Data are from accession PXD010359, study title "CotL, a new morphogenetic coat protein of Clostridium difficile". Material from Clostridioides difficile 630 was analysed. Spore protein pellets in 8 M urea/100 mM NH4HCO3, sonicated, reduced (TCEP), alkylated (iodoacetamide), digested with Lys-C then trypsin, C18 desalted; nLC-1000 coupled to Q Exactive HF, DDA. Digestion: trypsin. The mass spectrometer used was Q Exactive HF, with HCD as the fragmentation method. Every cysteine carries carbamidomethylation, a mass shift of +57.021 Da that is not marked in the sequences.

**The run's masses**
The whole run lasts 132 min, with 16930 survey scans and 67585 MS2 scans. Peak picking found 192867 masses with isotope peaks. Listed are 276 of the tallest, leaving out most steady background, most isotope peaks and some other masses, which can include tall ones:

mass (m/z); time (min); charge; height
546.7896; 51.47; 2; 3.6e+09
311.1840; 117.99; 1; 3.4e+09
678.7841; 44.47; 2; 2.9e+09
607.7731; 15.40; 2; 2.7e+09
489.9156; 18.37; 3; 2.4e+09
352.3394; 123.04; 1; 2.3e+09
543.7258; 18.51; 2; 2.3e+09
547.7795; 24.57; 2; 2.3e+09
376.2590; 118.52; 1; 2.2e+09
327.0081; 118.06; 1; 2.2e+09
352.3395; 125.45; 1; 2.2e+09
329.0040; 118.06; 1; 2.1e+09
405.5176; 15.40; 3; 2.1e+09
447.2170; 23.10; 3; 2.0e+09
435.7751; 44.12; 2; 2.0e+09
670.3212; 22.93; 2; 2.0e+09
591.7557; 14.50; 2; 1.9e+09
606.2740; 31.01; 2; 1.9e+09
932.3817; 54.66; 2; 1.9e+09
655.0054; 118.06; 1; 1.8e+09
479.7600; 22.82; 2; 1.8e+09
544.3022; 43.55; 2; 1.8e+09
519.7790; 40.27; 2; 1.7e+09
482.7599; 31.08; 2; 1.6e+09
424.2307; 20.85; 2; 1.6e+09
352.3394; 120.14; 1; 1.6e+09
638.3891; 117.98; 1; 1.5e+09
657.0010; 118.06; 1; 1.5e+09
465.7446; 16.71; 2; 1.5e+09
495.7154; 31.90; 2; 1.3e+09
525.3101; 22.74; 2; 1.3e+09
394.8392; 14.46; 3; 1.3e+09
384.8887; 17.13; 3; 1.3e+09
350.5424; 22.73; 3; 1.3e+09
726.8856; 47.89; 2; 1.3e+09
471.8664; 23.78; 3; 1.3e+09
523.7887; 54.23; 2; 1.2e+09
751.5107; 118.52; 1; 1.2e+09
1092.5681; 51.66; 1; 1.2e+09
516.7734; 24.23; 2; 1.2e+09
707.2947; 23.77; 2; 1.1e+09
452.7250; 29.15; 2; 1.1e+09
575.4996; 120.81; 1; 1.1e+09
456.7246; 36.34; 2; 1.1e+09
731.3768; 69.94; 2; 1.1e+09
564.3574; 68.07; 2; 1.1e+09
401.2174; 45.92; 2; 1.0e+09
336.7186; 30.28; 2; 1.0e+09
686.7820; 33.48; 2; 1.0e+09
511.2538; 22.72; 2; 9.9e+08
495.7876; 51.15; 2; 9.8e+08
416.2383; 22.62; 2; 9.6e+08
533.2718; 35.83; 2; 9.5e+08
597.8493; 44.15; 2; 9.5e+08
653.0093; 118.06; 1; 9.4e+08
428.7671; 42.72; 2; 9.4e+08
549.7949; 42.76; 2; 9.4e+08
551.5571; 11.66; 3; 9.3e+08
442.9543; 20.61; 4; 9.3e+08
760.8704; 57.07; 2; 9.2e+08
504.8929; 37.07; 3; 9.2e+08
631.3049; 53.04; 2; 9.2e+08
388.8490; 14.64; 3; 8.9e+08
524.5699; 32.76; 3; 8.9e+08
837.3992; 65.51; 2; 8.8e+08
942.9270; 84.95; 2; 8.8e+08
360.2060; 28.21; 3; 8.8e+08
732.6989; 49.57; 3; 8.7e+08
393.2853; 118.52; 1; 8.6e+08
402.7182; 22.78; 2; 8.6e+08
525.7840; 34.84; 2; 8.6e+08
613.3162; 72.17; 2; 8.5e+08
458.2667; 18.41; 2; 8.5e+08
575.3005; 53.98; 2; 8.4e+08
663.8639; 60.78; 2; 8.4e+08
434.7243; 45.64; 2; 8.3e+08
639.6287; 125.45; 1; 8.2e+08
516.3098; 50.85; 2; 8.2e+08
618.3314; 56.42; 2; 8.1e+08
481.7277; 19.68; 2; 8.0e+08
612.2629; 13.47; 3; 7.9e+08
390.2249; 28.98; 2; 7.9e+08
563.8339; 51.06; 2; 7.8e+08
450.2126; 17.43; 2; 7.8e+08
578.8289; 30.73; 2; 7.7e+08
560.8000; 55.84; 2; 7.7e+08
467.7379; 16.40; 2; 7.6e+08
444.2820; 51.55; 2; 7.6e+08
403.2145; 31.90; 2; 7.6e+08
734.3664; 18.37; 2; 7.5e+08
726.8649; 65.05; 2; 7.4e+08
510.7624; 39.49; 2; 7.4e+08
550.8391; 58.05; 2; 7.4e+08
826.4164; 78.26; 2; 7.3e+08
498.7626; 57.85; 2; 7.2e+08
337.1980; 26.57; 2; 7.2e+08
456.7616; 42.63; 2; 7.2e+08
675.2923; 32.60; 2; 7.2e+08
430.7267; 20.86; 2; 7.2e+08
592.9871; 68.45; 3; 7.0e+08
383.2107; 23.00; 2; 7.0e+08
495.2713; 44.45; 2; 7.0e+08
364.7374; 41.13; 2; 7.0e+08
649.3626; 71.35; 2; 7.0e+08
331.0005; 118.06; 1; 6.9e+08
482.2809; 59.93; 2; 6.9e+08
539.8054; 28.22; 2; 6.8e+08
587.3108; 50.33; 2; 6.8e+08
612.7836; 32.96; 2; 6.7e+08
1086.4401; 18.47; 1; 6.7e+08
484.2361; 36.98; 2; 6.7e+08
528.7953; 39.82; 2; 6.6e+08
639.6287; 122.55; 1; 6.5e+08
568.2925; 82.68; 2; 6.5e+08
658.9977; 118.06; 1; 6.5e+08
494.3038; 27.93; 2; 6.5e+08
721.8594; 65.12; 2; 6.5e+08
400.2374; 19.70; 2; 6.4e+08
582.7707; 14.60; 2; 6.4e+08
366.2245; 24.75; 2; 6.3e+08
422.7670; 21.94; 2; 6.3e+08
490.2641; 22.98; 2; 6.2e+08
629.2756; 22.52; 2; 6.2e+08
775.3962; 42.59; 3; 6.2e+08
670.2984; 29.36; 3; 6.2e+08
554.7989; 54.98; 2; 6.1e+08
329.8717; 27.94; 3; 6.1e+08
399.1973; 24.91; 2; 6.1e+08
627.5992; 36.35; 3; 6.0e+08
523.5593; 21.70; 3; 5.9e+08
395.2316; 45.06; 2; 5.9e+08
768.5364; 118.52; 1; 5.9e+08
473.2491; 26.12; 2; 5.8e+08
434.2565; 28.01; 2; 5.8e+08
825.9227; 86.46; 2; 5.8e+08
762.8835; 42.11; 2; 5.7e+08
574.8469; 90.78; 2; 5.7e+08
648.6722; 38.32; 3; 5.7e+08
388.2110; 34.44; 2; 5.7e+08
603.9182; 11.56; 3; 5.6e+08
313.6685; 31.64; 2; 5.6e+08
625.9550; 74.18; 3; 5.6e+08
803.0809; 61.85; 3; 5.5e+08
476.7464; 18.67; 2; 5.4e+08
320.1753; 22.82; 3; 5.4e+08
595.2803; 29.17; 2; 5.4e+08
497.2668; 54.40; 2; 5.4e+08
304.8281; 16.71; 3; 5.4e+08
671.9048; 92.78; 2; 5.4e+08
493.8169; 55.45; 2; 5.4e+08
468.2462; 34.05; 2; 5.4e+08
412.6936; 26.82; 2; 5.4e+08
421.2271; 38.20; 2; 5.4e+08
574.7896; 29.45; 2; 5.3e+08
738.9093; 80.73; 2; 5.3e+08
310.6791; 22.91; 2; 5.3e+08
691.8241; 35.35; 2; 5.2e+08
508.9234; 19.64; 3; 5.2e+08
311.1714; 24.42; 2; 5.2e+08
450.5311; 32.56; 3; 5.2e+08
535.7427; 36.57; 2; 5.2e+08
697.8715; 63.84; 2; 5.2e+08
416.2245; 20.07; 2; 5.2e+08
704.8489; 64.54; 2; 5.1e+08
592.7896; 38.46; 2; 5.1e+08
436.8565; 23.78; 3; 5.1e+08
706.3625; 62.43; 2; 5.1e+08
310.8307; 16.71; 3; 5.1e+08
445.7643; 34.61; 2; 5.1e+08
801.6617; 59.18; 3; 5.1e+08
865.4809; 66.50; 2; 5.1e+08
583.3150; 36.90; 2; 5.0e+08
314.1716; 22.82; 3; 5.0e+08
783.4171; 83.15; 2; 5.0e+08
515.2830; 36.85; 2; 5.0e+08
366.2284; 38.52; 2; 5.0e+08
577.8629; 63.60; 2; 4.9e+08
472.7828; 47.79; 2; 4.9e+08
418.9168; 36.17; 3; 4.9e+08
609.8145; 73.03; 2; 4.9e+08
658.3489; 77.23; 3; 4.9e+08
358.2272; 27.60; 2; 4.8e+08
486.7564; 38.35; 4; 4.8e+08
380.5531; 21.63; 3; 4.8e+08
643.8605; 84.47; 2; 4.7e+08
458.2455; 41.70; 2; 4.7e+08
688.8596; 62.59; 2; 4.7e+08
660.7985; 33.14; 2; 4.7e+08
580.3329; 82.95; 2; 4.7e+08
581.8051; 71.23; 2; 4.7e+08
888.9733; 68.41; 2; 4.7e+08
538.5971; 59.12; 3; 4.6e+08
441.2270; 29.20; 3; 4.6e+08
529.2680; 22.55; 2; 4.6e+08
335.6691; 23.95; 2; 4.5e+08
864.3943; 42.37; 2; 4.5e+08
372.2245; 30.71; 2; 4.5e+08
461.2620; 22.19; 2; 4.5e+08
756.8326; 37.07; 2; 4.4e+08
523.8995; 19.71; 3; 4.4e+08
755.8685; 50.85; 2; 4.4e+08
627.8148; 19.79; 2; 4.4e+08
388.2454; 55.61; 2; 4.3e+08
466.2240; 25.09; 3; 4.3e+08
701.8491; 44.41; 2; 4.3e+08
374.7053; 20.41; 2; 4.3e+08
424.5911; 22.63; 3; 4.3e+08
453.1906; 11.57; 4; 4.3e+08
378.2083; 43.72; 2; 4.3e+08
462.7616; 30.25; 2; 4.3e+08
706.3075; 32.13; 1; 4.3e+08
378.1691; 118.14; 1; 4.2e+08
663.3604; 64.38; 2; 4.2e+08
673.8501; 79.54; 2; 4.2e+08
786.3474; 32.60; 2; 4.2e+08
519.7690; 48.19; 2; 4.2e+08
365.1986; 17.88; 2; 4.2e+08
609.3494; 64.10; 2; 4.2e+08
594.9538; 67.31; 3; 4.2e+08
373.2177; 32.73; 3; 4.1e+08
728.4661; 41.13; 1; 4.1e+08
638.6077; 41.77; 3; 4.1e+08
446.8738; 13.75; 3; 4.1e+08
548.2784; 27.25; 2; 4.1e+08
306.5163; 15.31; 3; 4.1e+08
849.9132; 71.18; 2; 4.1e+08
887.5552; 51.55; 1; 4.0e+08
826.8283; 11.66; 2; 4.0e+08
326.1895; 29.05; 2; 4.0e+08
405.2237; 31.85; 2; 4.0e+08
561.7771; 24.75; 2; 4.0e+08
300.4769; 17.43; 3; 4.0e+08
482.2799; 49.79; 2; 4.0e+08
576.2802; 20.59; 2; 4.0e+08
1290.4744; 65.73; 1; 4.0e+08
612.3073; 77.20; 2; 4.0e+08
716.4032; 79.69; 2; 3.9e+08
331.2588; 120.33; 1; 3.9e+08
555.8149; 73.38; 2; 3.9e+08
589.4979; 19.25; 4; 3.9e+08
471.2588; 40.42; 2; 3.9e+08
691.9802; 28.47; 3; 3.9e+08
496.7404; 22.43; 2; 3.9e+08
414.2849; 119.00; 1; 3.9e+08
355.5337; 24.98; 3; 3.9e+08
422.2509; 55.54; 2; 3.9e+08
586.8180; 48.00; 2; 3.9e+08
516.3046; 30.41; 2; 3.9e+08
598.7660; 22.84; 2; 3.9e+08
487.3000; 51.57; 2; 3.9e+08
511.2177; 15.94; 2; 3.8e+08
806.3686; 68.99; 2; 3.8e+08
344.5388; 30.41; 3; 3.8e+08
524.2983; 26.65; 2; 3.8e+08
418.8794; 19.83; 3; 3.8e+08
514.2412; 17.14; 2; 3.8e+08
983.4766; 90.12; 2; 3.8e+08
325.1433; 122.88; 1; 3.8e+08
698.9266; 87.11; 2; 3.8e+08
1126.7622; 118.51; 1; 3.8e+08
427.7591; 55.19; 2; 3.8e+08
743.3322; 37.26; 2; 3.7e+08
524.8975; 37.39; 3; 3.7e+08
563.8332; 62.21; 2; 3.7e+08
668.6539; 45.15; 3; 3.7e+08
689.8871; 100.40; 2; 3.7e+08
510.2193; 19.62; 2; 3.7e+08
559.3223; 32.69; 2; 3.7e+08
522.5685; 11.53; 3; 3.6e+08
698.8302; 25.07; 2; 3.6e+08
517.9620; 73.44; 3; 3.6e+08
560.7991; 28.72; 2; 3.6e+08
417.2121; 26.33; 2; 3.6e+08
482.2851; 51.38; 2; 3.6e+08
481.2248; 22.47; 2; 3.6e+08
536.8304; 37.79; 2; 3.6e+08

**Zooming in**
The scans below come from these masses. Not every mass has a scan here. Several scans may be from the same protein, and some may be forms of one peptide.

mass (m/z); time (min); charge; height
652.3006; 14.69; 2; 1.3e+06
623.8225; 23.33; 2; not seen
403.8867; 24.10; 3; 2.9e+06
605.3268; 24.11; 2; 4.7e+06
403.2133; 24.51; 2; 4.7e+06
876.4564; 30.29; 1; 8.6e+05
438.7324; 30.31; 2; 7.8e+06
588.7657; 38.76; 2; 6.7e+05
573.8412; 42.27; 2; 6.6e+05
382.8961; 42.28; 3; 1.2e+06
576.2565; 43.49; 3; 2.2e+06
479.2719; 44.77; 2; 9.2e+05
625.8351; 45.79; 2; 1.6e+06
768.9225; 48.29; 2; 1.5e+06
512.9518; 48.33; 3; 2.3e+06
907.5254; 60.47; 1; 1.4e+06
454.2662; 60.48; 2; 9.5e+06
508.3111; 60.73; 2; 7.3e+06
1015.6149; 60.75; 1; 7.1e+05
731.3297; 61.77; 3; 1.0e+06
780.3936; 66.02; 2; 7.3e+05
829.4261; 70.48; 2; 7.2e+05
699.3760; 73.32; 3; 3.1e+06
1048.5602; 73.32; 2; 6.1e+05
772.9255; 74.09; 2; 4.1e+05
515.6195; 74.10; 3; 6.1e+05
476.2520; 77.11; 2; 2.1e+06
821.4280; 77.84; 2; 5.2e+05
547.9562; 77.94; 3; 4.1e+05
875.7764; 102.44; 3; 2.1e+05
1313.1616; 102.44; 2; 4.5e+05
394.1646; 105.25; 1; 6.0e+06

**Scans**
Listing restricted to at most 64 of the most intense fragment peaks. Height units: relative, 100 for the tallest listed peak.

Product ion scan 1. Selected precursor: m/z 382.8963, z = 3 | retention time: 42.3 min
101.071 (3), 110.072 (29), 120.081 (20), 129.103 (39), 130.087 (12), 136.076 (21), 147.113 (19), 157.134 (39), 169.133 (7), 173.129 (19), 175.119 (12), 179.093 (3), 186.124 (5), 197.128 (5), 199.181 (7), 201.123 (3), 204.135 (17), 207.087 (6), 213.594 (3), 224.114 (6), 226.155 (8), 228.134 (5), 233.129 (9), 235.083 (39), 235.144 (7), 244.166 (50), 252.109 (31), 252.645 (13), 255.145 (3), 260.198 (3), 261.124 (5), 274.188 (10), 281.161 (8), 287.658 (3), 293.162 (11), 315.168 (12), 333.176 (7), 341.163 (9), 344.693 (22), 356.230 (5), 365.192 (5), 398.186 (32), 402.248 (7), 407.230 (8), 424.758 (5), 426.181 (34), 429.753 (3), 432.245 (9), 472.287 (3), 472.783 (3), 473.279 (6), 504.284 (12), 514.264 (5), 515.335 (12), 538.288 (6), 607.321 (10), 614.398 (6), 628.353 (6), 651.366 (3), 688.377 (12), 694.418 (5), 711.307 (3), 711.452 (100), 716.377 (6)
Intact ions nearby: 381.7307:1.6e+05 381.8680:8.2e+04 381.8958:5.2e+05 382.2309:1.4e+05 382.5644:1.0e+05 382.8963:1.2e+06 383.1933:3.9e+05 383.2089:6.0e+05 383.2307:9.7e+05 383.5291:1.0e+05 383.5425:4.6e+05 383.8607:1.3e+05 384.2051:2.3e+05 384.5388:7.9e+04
Top hit: AINHPVLNLR (confidence 99%)
Ions assigned:
110.07: imm(H)
157.13: a2
175.12: y1
281.16: b3-H2O
356.23: y6 2+
365.19: internal INH
402.25: y3
424.76: y7 2+
515.34: y4
614.40: y5
694.42: y6-NH3
711.45: y6

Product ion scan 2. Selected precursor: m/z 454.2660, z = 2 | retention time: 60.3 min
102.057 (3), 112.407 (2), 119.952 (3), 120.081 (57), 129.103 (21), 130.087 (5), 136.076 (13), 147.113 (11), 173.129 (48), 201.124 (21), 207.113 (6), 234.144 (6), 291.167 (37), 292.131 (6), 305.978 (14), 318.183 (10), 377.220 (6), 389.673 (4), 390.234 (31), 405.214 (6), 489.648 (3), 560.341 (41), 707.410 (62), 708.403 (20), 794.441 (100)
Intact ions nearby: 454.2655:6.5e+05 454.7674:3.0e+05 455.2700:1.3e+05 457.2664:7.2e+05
Top hit: ISFGLVGSK (confidence 99%)
Ions assigned:
120.08: imm(F)
129.10: y1-H2O
130.09: y1-NH3
147.11: y1
173.13: a2
201.12: b2
234.14: y2
291.17: y3
292.13: internal SFG
318.18: internal FGL
377.22: a4
390.23: y4
405.21: b4
560.34: y6
707.41: y7
794.44: y8

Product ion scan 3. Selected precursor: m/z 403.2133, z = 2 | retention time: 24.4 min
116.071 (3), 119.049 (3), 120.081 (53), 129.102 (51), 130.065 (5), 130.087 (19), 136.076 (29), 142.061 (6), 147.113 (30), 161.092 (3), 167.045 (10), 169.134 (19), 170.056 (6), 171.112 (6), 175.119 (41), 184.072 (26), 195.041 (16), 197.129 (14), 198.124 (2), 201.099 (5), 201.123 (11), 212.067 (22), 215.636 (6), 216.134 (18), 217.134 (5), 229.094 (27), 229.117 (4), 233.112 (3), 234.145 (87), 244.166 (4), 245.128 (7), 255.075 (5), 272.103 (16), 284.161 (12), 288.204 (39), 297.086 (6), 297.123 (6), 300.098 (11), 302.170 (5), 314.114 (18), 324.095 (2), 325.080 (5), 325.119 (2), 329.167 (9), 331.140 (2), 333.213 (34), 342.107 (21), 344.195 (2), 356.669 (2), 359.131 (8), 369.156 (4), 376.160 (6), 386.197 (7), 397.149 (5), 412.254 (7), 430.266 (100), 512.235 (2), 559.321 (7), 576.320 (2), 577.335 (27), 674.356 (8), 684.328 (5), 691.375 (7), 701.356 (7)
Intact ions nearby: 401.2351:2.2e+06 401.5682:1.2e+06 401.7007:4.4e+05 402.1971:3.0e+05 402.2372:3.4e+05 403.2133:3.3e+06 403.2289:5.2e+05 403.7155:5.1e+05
Top hit: NNFPVSK (confidence 99%)
Ions assigned:
120.08: imm(F)
129.10: y1-H2O
130.09: y1-NH3
147.11: y1
169.13: internal PV-CO
197.13: internal PV
201.10: a2
212.07: b2-NH3
215.64: y4 2+
216.13: y2-H2O
217.13: internal FP-CO
229.09: b2
234.15: y2
245.13: internal FP
284.16: internal PVS
333.21: y3
344.20: internal FPV
359.13: b3-NH3
376.16: b3
412.25: y4-H2O
430.27: y4
559.32: y5-H2O
577.34: y5
674.36: y6-NH3
691.38: y6

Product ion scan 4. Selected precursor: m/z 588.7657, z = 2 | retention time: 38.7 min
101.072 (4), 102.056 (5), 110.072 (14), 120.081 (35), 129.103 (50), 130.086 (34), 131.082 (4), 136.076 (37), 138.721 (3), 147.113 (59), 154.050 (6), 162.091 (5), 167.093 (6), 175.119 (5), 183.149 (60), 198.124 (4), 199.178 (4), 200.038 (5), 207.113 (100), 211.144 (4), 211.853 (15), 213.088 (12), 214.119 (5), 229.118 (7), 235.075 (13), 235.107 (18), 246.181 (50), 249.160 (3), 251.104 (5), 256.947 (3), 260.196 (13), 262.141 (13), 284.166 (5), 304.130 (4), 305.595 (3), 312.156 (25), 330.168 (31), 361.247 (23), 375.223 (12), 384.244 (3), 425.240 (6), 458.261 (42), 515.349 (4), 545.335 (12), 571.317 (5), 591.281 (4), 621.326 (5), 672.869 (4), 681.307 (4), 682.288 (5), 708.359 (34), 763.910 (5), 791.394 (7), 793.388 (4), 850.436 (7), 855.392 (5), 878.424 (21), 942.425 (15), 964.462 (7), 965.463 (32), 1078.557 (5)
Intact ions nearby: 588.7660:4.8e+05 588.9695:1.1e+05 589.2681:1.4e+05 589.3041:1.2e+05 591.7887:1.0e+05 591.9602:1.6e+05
Top hit: SFSM(ox)SYPDVK (confidence 99%)
Ions assigned:
120.08: imm(F)
129.10: y1-H2O
130.09: y1-NH3
136.08: imm(Y)
147.11: y1
207.11: a2
213.09: internal PD
235.08: internal SM(ox)
235.11: b2
246.18: y2
251.10: internal SY
304.13: b3-H2O
312.16: internal PDV
458.26: y4
621.33: y5
708.36: y6
791.39: y7-CH4SO
855.39: y7
878.42: y8-CH4SO
942.43: y8

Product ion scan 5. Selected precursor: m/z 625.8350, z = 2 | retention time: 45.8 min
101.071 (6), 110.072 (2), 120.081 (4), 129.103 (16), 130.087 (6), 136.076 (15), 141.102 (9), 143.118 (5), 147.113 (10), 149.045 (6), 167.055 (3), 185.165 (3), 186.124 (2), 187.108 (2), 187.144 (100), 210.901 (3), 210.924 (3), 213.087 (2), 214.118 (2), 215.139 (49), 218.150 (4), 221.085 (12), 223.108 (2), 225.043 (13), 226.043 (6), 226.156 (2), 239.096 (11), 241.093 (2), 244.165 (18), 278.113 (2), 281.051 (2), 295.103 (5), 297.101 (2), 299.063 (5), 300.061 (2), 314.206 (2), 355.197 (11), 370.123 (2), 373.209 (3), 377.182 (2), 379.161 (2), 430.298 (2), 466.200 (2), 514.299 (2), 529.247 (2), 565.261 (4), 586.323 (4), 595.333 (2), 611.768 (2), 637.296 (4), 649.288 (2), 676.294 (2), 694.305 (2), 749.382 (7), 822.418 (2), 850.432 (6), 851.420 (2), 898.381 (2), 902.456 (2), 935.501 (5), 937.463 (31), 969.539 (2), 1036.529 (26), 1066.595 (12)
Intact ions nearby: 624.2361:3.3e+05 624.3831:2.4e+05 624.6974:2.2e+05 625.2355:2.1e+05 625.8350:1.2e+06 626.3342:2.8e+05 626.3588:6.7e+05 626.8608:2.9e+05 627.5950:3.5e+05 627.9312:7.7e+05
Top hit: TLVSTYNVEPK (confidence 99%)
Ions assigned:
129.10: y1-H2O
130.09: y1-NH3
136.08: imm(Y)
147.11: y1
186.12: internal NV-CO
187.11: internal VS
187.14: a2
214.12: internal NV
215.14: b2
226.16: y2-H2O
244.17: y2
278.11: internal YN
314.21: b3
355.20: y3-H2O
373.21: y3
377.18: internal YNV
379.16: internal TYN
586.32: y5
749.38: y6
850.43: y7
937.46: y8
1036.53: y9

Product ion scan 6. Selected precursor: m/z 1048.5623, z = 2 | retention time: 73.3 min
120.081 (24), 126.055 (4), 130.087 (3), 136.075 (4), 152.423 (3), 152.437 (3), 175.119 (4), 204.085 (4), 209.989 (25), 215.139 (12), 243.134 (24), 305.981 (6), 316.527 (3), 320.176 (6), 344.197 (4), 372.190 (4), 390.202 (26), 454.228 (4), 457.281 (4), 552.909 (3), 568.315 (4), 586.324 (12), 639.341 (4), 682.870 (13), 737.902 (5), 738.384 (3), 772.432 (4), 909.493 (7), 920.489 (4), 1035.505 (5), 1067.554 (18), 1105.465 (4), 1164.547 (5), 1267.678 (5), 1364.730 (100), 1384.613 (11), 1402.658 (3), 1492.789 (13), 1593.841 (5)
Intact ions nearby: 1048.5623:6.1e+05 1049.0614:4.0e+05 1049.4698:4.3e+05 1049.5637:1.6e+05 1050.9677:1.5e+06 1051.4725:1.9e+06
Top hit: ELFLTQPTVSAHIQNLER (confidence 99%)
Ions assigned:
120.08: imm(F)
175.12: y1
215.14: a2
243.13: b2
372.19: b3-H2O
390.20: b3
586.32: b5-H2O
682.87: y12 2+
738.38: y13-NH3 2+
772.43: y6
909.49: y7
1067.55: y9
1267.68: y11
1364.73: y12
1492.79: y13
1593.84: y14

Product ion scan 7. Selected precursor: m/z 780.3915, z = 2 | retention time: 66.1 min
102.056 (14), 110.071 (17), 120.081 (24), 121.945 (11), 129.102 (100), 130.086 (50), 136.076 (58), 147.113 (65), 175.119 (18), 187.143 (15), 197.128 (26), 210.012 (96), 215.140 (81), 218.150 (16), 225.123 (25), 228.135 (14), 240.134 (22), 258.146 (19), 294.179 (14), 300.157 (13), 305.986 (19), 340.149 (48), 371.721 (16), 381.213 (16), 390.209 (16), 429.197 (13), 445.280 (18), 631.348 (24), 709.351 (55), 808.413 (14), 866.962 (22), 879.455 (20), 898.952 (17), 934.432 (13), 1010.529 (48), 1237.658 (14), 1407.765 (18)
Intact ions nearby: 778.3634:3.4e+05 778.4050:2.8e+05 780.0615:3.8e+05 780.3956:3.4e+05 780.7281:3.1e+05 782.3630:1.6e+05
Top hit: KEEFFAVN(deam)NVSFK (confidence 55%); KEEFFAVNN(deam)VSFK (confidence 40%)
Ions assigned for the leading candidate:
102.06: imm(E)
120.08: imm(F)
129.10: y1-H2O
130.09: y1-NH3
147.11: y1
240.13: b2-H2O
258.15: b2
294.18: y2
381.21: y3
709.35: y6
808.41: y7
879.46: y8

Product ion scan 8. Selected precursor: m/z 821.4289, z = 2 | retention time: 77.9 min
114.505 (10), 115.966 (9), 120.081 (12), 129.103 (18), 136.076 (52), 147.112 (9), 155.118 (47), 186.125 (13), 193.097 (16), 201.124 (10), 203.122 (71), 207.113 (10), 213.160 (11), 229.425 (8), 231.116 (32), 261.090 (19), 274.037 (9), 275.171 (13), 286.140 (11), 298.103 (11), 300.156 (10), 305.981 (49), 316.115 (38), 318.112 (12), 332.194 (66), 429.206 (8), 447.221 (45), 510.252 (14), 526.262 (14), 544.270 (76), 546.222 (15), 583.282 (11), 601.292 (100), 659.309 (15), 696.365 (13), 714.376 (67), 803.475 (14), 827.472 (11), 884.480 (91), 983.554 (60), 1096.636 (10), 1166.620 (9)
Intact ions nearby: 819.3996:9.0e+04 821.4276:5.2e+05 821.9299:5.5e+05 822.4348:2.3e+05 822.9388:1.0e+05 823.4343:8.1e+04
Top hit: VMEGEIVGILGPN(deam)GAGK (confidence 98%)
Ions assigned:
129.10: y1-H2O
147.11: y1
186.13: y2-H2O
203.12: a2
213.16: internal IV
231.12: b2
261.09: internal ME
275.17: y3
298.10: internal EGE-H2O
300.16: internal GEI
316.12: internal EGE
318.11: internal MEG
332.19: y4
447.22: y5
544.27: y6
546.22: b5
601.29: y7
659.31: b6
714.38: y8
827.47: y9
884.48: y10
983.55: y11
1096.64: y12

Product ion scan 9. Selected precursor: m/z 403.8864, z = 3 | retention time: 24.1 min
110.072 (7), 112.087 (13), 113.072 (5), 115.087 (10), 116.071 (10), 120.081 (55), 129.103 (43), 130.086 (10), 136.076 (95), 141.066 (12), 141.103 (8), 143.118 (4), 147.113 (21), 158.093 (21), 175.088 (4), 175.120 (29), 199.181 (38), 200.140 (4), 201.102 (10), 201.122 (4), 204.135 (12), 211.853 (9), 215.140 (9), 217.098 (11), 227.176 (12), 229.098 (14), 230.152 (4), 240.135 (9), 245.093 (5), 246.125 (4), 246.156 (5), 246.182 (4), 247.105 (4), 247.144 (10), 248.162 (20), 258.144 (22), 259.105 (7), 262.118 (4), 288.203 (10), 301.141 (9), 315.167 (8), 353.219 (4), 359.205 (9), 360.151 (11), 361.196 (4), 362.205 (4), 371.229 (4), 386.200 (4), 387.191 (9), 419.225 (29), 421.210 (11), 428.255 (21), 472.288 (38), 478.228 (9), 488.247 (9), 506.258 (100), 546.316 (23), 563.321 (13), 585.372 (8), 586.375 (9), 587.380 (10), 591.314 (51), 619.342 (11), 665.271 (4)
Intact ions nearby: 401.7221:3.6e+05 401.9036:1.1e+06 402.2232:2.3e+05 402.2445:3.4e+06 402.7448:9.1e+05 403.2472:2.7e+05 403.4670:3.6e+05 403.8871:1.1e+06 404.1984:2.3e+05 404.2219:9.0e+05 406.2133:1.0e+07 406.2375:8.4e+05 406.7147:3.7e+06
Top hit: KEIGYLSGNTK (confidence 99%)
Ions assigned:
116.07: y2-NH3 2+
129.10: y1-H2O
130.09: y1-NH3
136.08: imm(Y)
147.11: y1
201.12: internal LS
230.15: a2
240.14: b2-H2O
248.16: y2
258.14: b2
259.11: internal SGN
353.22: b3-H2O
360.15: internal SGNT
362.21: y3
371.23: b3
419.23: y4
421.21: internal GYLS
428.26: b4
488.25: y5-H2O
506.26: y5
563.32: a5
591.31: b5
619.34: y6

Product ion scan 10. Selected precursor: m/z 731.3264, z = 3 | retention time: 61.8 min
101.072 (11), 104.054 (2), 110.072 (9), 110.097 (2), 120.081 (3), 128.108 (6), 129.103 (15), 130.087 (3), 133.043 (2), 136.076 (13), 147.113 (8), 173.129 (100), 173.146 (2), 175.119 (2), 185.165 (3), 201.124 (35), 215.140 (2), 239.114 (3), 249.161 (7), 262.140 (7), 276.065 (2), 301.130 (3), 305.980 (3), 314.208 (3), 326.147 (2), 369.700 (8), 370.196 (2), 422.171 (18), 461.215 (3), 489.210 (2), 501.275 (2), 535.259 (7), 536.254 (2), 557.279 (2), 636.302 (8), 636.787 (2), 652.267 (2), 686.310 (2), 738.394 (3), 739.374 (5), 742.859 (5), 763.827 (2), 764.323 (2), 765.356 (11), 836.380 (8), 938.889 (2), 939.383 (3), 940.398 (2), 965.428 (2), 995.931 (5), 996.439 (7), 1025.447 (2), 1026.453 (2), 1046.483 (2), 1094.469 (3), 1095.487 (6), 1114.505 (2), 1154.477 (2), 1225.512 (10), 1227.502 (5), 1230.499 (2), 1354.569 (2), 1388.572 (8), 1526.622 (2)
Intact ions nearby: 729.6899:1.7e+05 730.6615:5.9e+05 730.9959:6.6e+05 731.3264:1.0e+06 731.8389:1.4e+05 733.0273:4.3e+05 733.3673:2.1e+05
Top hit: TVLYSTHYMEEAETLCDK isolated at M+2 (confidence 90%)
Ions assigned:
104.05: imm(M)
110.07: imm(H)
129.10: y1-H2O
130.09: y1-NH3
133.04: imm(C(cam))
136.08: imm(Y)
147.11: y1
173.13: a2
201.12: b2
215.14: internal TL
239.11: internal TH
262.14: y2
276.07: internal CD
301.13: internal HY
314.21: b3
326.15: internal STH
422.17: y3
489.21: internal YSTH
535.26: y4
636.30: y5
836.38: y7
938.89: y15 2+
939.38: y15 2+ iso1
965.43: y8
1094.47: y9
1095.49: precursor 2+
1225.51: y10
1388.57: y11

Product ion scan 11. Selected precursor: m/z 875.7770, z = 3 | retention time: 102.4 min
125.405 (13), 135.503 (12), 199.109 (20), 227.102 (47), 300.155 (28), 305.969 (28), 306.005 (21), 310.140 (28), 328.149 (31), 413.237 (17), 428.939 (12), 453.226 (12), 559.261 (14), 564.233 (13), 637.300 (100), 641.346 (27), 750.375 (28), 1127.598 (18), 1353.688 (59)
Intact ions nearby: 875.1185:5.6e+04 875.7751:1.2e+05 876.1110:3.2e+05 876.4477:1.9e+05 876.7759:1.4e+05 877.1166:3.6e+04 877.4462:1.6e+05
Top hit: IEGIIDIACSSIPETYILPDFMK (confidence 90%)
Ions assigned:
199.11: internal PE-CO
227.10: internal PE
300.16: b3
310.14: internal PET-H2O
328.15: internal PET
413.24: b4
637.30: y5
641.35: b6
750.38: y6
1127.60: y9
1353.69: y11

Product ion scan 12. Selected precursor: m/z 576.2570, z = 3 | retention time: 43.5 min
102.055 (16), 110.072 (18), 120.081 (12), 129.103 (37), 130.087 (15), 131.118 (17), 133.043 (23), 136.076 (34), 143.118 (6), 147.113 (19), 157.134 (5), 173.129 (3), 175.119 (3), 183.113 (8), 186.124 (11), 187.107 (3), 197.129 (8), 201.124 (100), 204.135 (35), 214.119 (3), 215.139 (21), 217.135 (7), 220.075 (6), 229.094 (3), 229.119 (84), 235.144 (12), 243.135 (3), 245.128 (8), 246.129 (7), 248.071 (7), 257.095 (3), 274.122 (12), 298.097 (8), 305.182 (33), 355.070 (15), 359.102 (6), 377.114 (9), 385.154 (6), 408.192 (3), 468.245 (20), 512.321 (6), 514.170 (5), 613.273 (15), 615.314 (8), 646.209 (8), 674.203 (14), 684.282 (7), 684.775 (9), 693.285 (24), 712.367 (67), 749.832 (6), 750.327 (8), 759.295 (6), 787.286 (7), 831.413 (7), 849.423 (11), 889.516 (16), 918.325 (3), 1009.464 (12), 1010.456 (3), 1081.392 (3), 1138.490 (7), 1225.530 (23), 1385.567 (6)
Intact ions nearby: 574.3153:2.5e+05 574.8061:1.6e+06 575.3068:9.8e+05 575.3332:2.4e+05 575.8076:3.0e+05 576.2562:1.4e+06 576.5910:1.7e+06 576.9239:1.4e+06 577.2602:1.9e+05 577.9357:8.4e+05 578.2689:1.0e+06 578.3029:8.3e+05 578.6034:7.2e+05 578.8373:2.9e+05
Top hit: VEICSECHPFYTGK (confidence 99%)
Ions assigned:
102.06: imm(E)
110.07: imm(H)
120.08: imm(F)
129.10: y1-H2O
130.09: y1-NH3
133.04: imm(C(cam))
136.08: imm(Y)
147.11: y1
186.12: y2-H2O
187.11: y2-NH3
201.12: a2
204.14: y2
215.14: internal EI-CO
217.14: internal PF-CO
220.08: internal CS-CO
229.12: b2
243.14: internal EI
245.13: internal PF
246.13: internal IC-CO
248.07: internal CS
274.12: internal IC
298.10: internal CH
305.18: y3
359.10: internal CSE-H2O
377.11: internal CSE
408.19: internal PFY
468.25: y4
514.17: internal SECH
613.27: y10 2+
615.31: y5
684.28: y11-H2O 2+
684.78: y11-NH3 2+
693.29: y11 2+
712.37: y6
749.83: y12 2+
750.33: y12 2+ iso1
831.41: y7-H2O
849.42: y7
1009.46: y8
1138.49: y9
1225.53: y10
1385.57: y11

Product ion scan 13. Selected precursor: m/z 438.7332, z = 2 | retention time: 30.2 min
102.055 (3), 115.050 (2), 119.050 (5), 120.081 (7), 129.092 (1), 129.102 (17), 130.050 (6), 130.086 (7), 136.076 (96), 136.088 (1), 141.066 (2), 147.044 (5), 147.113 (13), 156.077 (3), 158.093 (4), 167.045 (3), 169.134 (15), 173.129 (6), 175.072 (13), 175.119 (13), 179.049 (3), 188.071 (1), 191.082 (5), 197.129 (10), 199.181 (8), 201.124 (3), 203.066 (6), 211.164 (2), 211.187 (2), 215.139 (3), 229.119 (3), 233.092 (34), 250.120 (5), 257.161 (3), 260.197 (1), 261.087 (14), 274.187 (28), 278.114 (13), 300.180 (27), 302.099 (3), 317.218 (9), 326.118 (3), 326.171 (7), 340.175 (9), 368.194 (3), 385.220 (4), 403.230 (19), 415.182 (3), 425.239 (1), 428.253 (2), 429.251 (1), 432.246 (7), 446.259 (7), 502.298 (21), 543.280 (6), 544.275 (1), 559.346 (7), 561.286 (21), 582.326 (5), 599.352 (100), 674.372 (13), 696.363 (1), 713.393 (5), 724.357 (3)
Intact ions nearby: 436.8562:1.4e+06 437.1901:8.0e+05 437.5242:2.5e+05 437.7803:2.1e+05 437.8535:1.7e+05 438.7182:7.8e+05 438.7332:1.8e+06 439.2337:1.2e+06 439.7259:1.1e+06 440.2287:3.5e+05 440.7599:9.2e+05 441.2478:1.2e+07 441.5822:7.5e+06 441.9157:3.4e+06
Top hit: YNPVEVR (confidence 99%)
Ions assigned:
102.06: imm(E)
136.08: imm(Y)
158.09: y1-NH3
169.13: internal PV-CO
175.12: y1
197.13: internal PV
201.12: internal VE-CO
229.12: internal VE
250.12: a2
257.16: y2-NH3
261.09: b2-NH3
274.19: y2
278.11: b2
300.18: y5 2+
326.17: internal PVE
385.22: y3-H2O
403.23: y3
425.24: internal PVEV
502.30: y4
582.33: y5-NH3
599.35: y5
696.36: y6-NH3
713.39: y6

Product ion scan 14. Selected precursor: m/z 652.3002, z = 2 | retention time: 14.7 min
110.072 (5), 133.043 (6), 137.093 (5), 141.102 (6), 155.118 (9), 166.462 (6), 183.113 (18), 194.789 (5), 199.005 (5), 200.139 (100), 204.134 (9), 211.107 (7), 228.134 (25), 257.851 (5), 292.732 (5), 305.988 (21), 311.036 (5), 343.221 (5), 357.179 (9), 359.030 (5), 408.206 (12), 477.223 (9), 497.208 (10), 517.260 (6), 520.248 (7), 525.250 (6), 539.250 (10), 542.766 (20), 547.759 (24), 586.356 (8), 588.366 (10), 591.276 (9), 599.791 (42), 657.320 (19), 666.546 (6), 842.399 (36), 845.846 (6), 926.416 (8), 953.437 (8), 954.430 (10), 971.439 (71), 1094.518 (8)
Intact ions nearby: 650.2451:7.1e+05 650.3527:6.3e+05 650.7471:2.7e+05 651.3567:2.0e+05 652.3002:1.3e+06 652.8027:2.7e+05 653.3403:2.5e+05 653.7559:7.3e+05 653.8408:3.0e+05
Top hit: not identified

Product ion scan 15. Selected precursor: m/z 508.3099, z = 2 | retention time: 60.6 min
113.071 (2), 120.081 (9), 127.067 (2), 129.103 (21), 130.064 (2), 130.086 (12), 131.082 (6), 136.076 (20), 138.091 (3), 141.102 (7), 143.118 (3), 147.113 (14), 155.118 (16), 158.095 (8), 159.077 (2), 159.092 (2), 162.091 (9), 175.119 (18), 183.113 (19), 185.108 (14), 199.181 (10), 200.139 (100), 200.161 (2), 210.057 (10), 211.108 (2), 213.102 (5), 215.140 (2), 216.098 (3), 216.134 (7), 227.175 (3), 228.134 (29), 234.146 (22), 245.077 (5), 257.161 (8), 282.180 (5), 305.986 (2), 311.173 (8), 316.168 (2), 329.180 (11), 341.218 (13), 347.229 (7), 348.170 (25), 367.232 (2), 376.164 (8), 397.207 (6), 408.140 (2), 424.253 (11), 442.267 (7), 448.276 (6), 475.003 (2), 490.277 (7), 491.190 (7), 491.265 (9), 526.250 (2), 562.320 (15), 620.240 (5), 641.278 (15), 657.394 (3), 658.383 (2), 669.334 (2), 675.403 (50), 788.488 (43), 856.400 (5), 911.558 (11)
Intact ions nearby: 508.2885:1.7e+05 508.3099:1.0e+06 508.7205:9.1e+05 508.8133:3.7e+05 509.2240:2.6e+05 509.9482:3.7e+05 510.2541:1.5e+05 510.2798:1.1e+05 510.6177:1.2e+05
Top hit: NLILNTLSK (confidence 99%)
Ions assigned:
129.10: y1-H2O
130.09: y1-NH3
147.11: y1
199.18: internal LI-CO
200.14: a2
211.11: b2-NH3
215.14: internal TL
216.10: internal NT
216.13: y2-H2O
227.18: internal LI
228.13: b2
234.15: y2
311.17: internal LNT-H2O
329.18: internal LNT
341.22: b3
347.23: y3
442.27: internal ILNT
448.28: y4
562.32: y5
657.39: y6-H2O
658.38: y6-NH3
675.40: y6
788.49: y7

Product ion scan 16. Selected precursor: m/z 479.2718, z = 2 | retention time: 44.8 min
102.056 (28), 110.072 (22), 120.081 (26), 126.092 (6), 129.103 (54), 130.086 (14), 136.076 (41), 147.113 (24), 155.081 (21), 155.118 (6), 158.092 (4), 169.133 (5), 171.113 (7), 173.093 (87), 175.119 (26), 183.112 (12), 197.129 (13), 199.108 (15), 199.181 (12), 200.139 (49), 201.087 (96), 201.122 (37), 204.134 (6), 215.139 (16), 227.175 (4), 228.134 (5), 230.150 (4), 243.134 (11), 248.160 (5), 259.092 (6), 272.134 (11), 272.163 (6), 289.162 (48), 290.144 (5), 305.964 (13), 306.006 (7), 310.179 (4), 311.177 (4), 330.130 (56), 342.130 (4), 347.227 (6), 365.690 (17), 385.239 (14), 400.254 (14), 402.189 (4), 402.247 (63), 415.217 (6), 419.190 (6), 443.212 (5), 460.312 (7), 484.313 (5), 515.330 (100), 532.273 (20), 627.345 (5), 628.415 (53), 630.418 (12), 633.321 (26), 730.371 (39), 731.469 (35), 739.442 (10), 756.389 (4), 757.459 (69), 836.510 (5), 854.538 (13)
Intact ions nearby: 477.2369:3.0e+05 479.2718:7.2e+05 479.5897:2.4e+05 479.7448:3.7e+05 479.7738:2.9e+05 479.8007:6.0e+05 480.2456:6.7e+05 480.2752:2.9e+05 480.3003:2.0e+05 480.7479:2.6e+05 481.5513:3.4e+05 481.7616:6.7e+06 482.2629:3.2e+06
Top hit: AEEIILGGR (confidence 99%)
Ions assigned:
102.06: imm(E)
158.09: y1-NH3
171.11: internal LG
173.09: a2
175.12: y1
199.18: internal II-CO
201.09: b2
215.14: internal EI-CO
227.18: internal II
228.13: internal LGG
243.13: internal EI
259.09: internal EE
272.13: y3-NH3
289.16: y3
330.13: b3
402.25: y4
415.22: a4
443.21: b4
515.33: y5
628.42: y6
739.44: y7-H2O
757.46: y7

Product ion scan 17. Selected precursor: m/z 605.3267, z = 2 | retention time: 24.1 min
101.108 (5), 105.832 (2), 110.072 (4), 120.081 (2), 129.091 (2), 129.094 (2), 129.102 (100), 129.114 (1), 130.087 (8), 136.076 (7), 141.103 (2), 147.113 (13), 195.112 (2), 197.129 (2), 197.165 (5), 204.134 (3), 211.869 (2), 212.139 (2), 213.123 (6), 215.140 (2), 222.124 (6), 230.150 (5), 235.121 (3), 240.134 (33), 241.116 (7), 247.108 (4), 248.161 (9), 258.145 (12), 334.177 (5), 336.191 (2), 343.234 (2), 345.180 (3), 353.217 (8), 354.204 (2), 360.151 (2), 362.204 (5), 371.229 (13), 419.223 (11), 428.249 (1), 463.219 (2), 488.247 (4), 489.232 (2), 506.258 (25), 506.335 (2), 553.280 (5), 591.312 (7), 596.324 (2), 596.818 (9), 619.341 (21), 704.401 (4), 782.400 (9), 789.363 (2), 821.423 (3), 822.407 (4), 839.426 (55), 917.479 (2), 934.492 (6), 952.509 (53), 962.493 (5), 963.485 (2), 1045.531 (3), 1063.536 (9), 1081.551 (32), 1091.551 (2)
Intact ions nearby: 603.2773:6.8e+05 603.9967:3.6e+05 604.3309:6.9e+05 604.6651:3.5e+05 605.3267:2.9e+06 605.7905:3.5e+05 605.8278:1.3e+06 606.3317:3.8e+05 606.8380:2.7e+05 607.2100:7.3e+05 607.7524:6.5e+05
Same neutral mass as scan 9, in a different charge state and at about the same time. The peaks in common include that scan's b4, b5, y1, y2, y3, y4, y5 and y6.
Top hit: KEIGYLSGNTK (confidence 99%)
Ions assigned:
101.11: a1
129.10: y1-H2O
130.09: y1-NH3
136.08: imm(Y)
147.11: y1
230.15: a2
240.13: b2-H2O
241.12: b2-NH3
248.16: y2
258.15: b2
334.18: internal IGY
343.23: a3
345.18: y3-NH3
353.22: b3-H2O
354.20: b3-NH3
360.15: internal SGNT
362.20: y3
371.23: b3
419.22: y4
428.25: b4
463.22: internal EIGY
488.25: y5-H2O
489.23: y5-NH3
506.26: y5
591.31: b5
596.32: precursor-H2O 2+
596.82: precursor-NH3 2+
619.34: y6
704.40: b6
782.40: y7
821.42: y8-H2O
822.41: y8-NH3
839.43: y8
934.49: y9-H2O
952.51: y9
962.49: b9
1045.53: b10-H2O
1063.54: b10
1081.55: y10

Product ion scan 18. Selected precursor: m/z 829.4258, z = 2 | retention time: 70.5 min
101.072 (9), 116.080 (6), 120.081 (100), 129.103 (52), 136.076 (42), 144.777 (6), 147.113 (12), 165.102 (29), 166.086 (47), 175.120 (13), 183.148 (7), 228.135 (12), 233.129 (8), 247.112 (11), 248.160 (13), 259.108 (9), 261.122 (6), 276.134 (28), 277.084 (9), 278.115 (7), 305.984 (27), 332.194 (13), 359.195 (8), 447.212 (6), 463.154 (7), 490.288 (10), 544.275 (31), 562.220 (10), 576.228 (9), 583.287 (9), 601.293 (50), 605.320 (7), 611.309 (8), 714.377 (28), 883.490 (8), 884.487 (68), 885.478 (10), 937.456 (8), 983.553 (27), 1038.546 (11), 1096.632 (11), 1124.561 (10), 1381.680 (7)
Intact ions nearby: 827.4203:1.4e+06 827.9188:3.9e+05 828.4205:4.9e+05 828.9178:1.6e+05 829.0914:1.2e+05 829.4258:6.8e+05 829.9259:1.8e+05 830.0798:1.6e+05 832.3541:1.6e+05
Relative to scan 8, the neutral mass is about 15.99 Da heavier. Recurring here: scan 8's y4, y5, y6, y7, y8, y10, y11 and y12. Moved by the same mass: that scan's b2 to 247.11, b5 to 562.22.
Top hit: VM(ox)EGEIVGILGPN(deam)GAGK (confidence 98%)
Ions assigned:
129.10: y1-H2O
147.11: y1
247.11: b2
332.19: y4
447.21: y5
544.28: y6
562.22: b5
601.29: y7
611.31: b6-CH4SO
714.38: y8
884.49: y10
983.55: y11
1096.63: y12

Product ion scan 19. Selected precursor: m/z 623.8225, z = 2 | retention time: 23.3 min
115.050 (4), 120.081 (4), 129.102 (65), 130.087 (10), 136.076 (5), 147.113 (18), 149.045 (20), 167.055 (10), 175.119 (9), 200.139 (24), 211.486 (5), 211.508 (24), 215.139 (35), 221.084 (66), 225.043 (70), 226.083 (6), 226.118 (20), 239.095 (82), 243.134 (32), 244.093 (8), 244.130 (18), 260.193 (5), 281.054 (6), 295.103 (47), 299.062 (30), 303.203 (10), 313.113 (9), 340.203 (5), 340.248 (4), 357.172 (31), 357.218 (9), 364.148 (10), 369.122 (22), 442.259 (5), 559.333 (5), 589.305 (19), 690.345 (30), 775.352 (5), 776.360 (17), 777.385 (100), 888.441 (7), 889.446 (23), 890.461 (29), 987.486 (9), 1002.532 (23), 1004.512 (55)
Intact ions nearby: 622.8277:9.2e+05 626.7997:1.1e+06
Top hit: IENLSTGQTQR (confidence 98%)
Ions assigned:
175.12: y1
215.14: a2
243.13: b2
357.17: b3
589.31: y5
690.35: y6
777.39: y7
890.46: y8
987.49: y9-NH3
1004.51: y9

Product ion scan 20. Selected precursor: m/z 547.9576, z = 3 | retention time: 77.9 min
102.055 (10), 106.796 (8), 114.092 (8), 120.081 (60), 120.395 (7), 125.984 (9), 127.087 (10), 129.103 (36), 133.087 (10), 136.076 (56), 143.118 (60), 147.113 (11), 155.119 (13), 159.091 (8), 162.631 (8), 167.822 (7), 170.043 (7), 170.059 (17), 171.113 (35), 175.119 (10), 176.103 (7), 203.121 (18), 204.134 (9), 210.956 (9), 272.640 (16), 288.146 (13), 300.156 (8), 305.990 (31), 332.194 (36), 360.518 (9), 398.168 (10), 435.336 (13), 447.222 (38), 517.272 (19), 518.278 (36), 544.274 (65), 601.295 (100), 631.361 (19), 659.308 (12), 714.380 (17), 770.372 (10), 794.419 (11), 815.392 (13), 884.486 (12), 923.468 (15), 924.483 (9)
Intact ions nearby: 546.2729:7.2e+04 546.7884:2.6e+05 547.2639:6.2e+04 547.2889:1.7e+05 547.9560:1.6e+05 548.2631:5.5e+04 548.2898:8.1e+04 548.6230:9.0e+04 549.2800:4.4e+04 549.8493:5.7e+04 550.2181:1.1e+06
Same neutral mass as scan 8, at another charge and at about the same time. The peaks in common include that scan's b6, y1, y4, y5, y6, y7, y8 and y10.
Top hit: VMEGEIVGILGPN(deam)GAGK (confidence 98%)
Ions assigned:
102.06: imm(E)
129.10: y1-H2O
147.11: y1
203.12: a2
204.13: y2
272.64: y6 2+
300.16: internal GEI
332.19: y4
398.17: internal PN(deam)GAG
447.22: y5
544.27: y6
601.30: y7
659.31: b6
714.38: y8
815.39: b8
884.49: y10

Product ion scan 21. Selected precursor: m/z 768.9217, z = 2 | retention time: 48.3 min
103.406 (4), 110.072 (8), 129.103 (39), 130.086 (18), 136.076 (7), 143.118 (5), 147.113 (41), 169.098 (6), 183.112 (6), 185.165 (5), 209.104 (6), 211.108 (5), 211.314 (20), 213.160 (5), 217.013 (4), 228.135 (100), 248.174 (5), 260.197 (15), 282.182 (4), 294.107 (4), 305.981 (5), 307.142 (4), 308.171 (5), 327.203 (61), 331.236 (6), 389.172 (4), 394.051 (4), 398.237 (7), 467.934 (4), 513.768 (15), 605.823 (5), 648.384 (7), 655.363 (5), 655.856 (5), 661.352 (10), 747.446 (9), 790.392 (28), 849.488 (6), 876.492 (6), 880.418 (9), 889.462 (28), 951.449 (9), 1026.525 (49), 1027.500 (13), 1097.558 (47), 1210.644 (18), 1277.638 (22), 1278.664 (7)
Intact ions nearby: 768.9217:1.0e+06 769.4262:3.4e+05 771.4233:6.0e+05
Top hit: LNVIAHVESNEAIK (confidence 99%)
Ions assigned:
110.07: imm(H)
129.10: y1-H2O
130.09: y1-NH3
147.11: y1
185.17: internal VI-CO
209.10: internal AH
211.11: b2-NH3
213.16: internal VI
228.14: b2
260.20: y2
308.17: internal AHV
327.20: b3
331.24: y3
398.24: internal NVIA
513.77: y9 2+
605.82: y11 2+
648.38: b6
655.36: y12 2+
661.35: y6
747.45: b7
790.39: y7
876.49: b8
889.46: y8
1026.53: y9
1097.56: y10
1210.64: y11
1277.64: b12

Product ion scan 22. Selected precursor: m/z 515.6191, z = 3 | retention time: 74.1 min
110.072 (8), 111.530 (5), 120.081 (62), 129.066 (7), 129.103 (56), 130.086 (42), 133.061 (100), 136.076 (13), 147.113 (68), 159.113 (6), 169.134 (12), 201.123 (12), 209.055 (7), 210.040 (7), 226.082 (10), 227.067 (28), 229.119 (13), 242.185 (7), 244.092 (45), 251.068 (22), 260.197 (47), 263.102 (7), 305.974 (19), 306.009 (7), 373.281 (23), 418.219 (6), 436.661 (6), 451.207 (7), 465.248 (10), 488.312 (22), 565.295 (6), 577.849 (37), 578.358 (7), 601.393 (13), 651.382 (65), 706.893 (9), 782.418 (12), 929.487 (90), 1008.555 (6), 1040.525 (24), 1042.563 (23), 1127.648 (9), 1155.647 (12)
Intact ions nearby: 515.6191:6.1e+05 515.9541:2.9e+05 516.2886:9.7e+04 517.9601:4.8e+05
Top hit: DQFNRPSVIDILK (confidence 99%)
Ions assigned:
120.08: imm(F)
129.10: y1-H2O
130.09: y1-NH3
147.11: y1
201.12: internal ID-CO
226.08: b2-H2O
227.07: b2-NH3
229.12: internal ID
242.19: y2-H2O
244.09: b2
260.20: y2
373.28: y3
418.22: internal FNR
488.31: y4
577.85: y10 2+
601.39: y5
651.38: y11 2+
706.89: y12-NH3 2+
1040.53: b9-NH3

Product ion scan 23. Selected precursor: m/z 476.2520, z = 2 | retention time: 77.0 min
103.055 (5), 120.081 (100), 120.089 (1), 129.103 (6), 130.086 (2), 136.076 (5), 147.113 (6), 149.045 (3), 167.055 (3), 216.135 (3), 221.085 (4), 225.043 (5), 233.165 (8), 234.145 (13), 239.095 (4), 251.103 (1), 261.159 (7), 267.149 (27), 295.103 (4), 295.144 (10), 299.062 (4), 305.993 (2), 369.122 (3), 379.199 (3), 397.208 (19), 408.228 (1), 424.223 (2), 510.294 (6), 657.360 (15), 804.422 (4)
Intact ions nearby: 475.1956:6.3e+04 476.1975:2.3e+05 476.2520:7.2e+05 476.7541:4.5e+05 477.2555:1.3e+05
Top hit: FFFIYSK (confidence 99%)
Ions assigned:
120.08: imm(F)
129.10: y1-H2O
130.09: y1-NH3
136.08: imm(Y)
147.11: y1
216.14: y2-H2O
233.17: internal FI-CO
234.15: y2
251.10: internal YS
261.16: internal FI
267.15: a2
295.14: b2
379.20: y3-H2O
397.21: y3
408.23: internal FFI
424.22: internal FIY
510.29: y4
657.36: y5
804.42: y6

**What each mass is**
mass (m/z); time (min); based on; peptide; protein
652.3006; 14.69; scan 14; unassigned; -
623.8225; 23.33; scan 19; IENLSTGQTQR; ABC-type transport system, ATP-binding protein (Q186G9)
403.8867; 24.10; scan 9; KEIGYLSGNTK; ABC-type transport system, ATP-binding protein (Q186G9)
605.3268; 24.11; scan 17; KEIGYLSGNTK; ABC-type transport system, ATP-binding protein (Q186G9)
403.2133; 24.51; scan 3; NNFPVSK; Transcriptional regulator, LysR family (Q18AT1)
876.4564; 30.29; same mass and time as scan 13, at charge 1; YNPVEVR; rpmE
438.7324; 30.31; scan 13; YNPVEVR; rpmE
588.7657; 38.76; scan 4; SFSM(ox)SYPDVK; Transcriptional regulator, LysR family (Q18AT1)
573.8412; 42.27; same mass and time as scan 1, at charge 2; AINHPVLNLR; rluB
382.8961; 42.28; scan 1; AINHPVLNLR; rluB
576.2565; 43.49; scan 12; VEICSECHPFYTGK; rpmE
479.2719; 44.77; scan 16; AEEIILGGR; rluB
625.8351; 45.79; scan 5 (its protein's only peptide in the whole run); TLVSTYNVEPK; DUF3788 domain-containing protein (Q18D15) (rests on one peptide)
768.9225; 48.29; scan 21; LNVIAHVESNEAIK; Transcriptional regulator, LysR family (Q18AT1)
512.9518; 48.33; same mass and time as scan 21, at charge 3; LNVIAHVESNEAIK; Transcriptional regulator, LysR family (Q18AT1)
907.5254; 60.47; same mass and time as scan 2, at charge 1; ISFGLVGSK; Transcriptional regulator, LysR family (Q18AT1)
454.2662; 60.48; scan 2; ISFGLVGSK; Transcriptional regulator, LysR family (Q18AT1)
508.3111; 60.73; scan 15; NLILNTLSK; Transcriptional regulator, LysR family (Q18AT1)
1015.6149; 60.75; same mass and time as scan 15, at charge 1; NLILNTLSK; Transcriptional regulator, LysR family (Q18AT1)
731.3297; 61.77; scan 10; TVLYSTHYMEEAETLCDK isolated at M+2; ABC-type transport system, ATP-binding protein (Q186G9)
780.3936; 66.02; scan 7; KEEFFAVN(deam)NVSFK (site uncertain); ABC-type transport system, ATP-binding protein (Q186G9)
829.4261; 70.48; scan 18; VM(ox)EGEIVGILGPN(deam)GAGK; ABC-type transport system, ATP-binding protein (Q186G9)
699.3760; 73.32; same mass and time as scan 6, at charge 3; ELFLTQPTVSAHIQNLER; Transcriptional regulator, LysR family (Q18AT1)
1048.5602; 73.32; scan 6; ELFLTQPTVSAHIQNLER; Transcriptional regulator, LysR family (Q18AT1)
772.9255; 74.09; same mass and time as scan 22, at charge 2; DQFNRPSVIDILK; rluB
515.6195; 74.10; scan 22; DQFNRPSVIDILK; rluB
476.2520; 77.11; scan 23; FFFIYSK; Transcriptional regulator, LysR family (Q18AT1)
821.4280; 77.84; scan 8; VMEGEIVGILGPN(deam)GAGK; ABC-type transport system, ATP-binding protein (Q186G9)
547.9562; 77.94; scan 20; VMEGEIVGILGPN(deam)GAGK; ABC-type transport system, ATP-binding protein (Q186G9)
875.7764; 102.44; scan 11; IEGIIDIACSSIPETYILPDFMK; Transcriptional regulator, LysR family (Q18AT1)
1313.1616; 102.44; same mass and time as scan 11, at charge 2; IEGIIDIACSSIPETYILPDFMK; Transcriptional regulator, LysR family (Q18AT1)
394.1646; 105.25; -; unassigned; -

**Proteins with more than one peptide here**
- Scans 1, 16 and 22: 3 peptides of Pseudouridine synthase (rluB, Q188B7). These scans cover residues 18-26, 78-90 and 197-206 of its 238 residues.
- Scans 2, 3, 4, 6, 11, 15, 21 and 23: 8 peptides of Transcriptional regulator, LysR family (CD630_10790, Q18AT1). These scans cover residues 24-41, 89-121, 141-149, 203-232 and 272-278 of its 301 residues.
- Scans 7, 8, 9, 10, 17, 18, 19 and 20: 5 peptides of ABC-type transport system, ATP-binding protein (CD630_16140, Q186G9). These scans cover residues 34-63, 97-107, 153-163 and 207-224 of its 264 residues.
- Scans 12 and 13: 2 peptides of Large ribosomal subunit protein bL31 (rpmE, Q180Y7). These scans cover residues 9-15 and 33-46 of its 66 residues.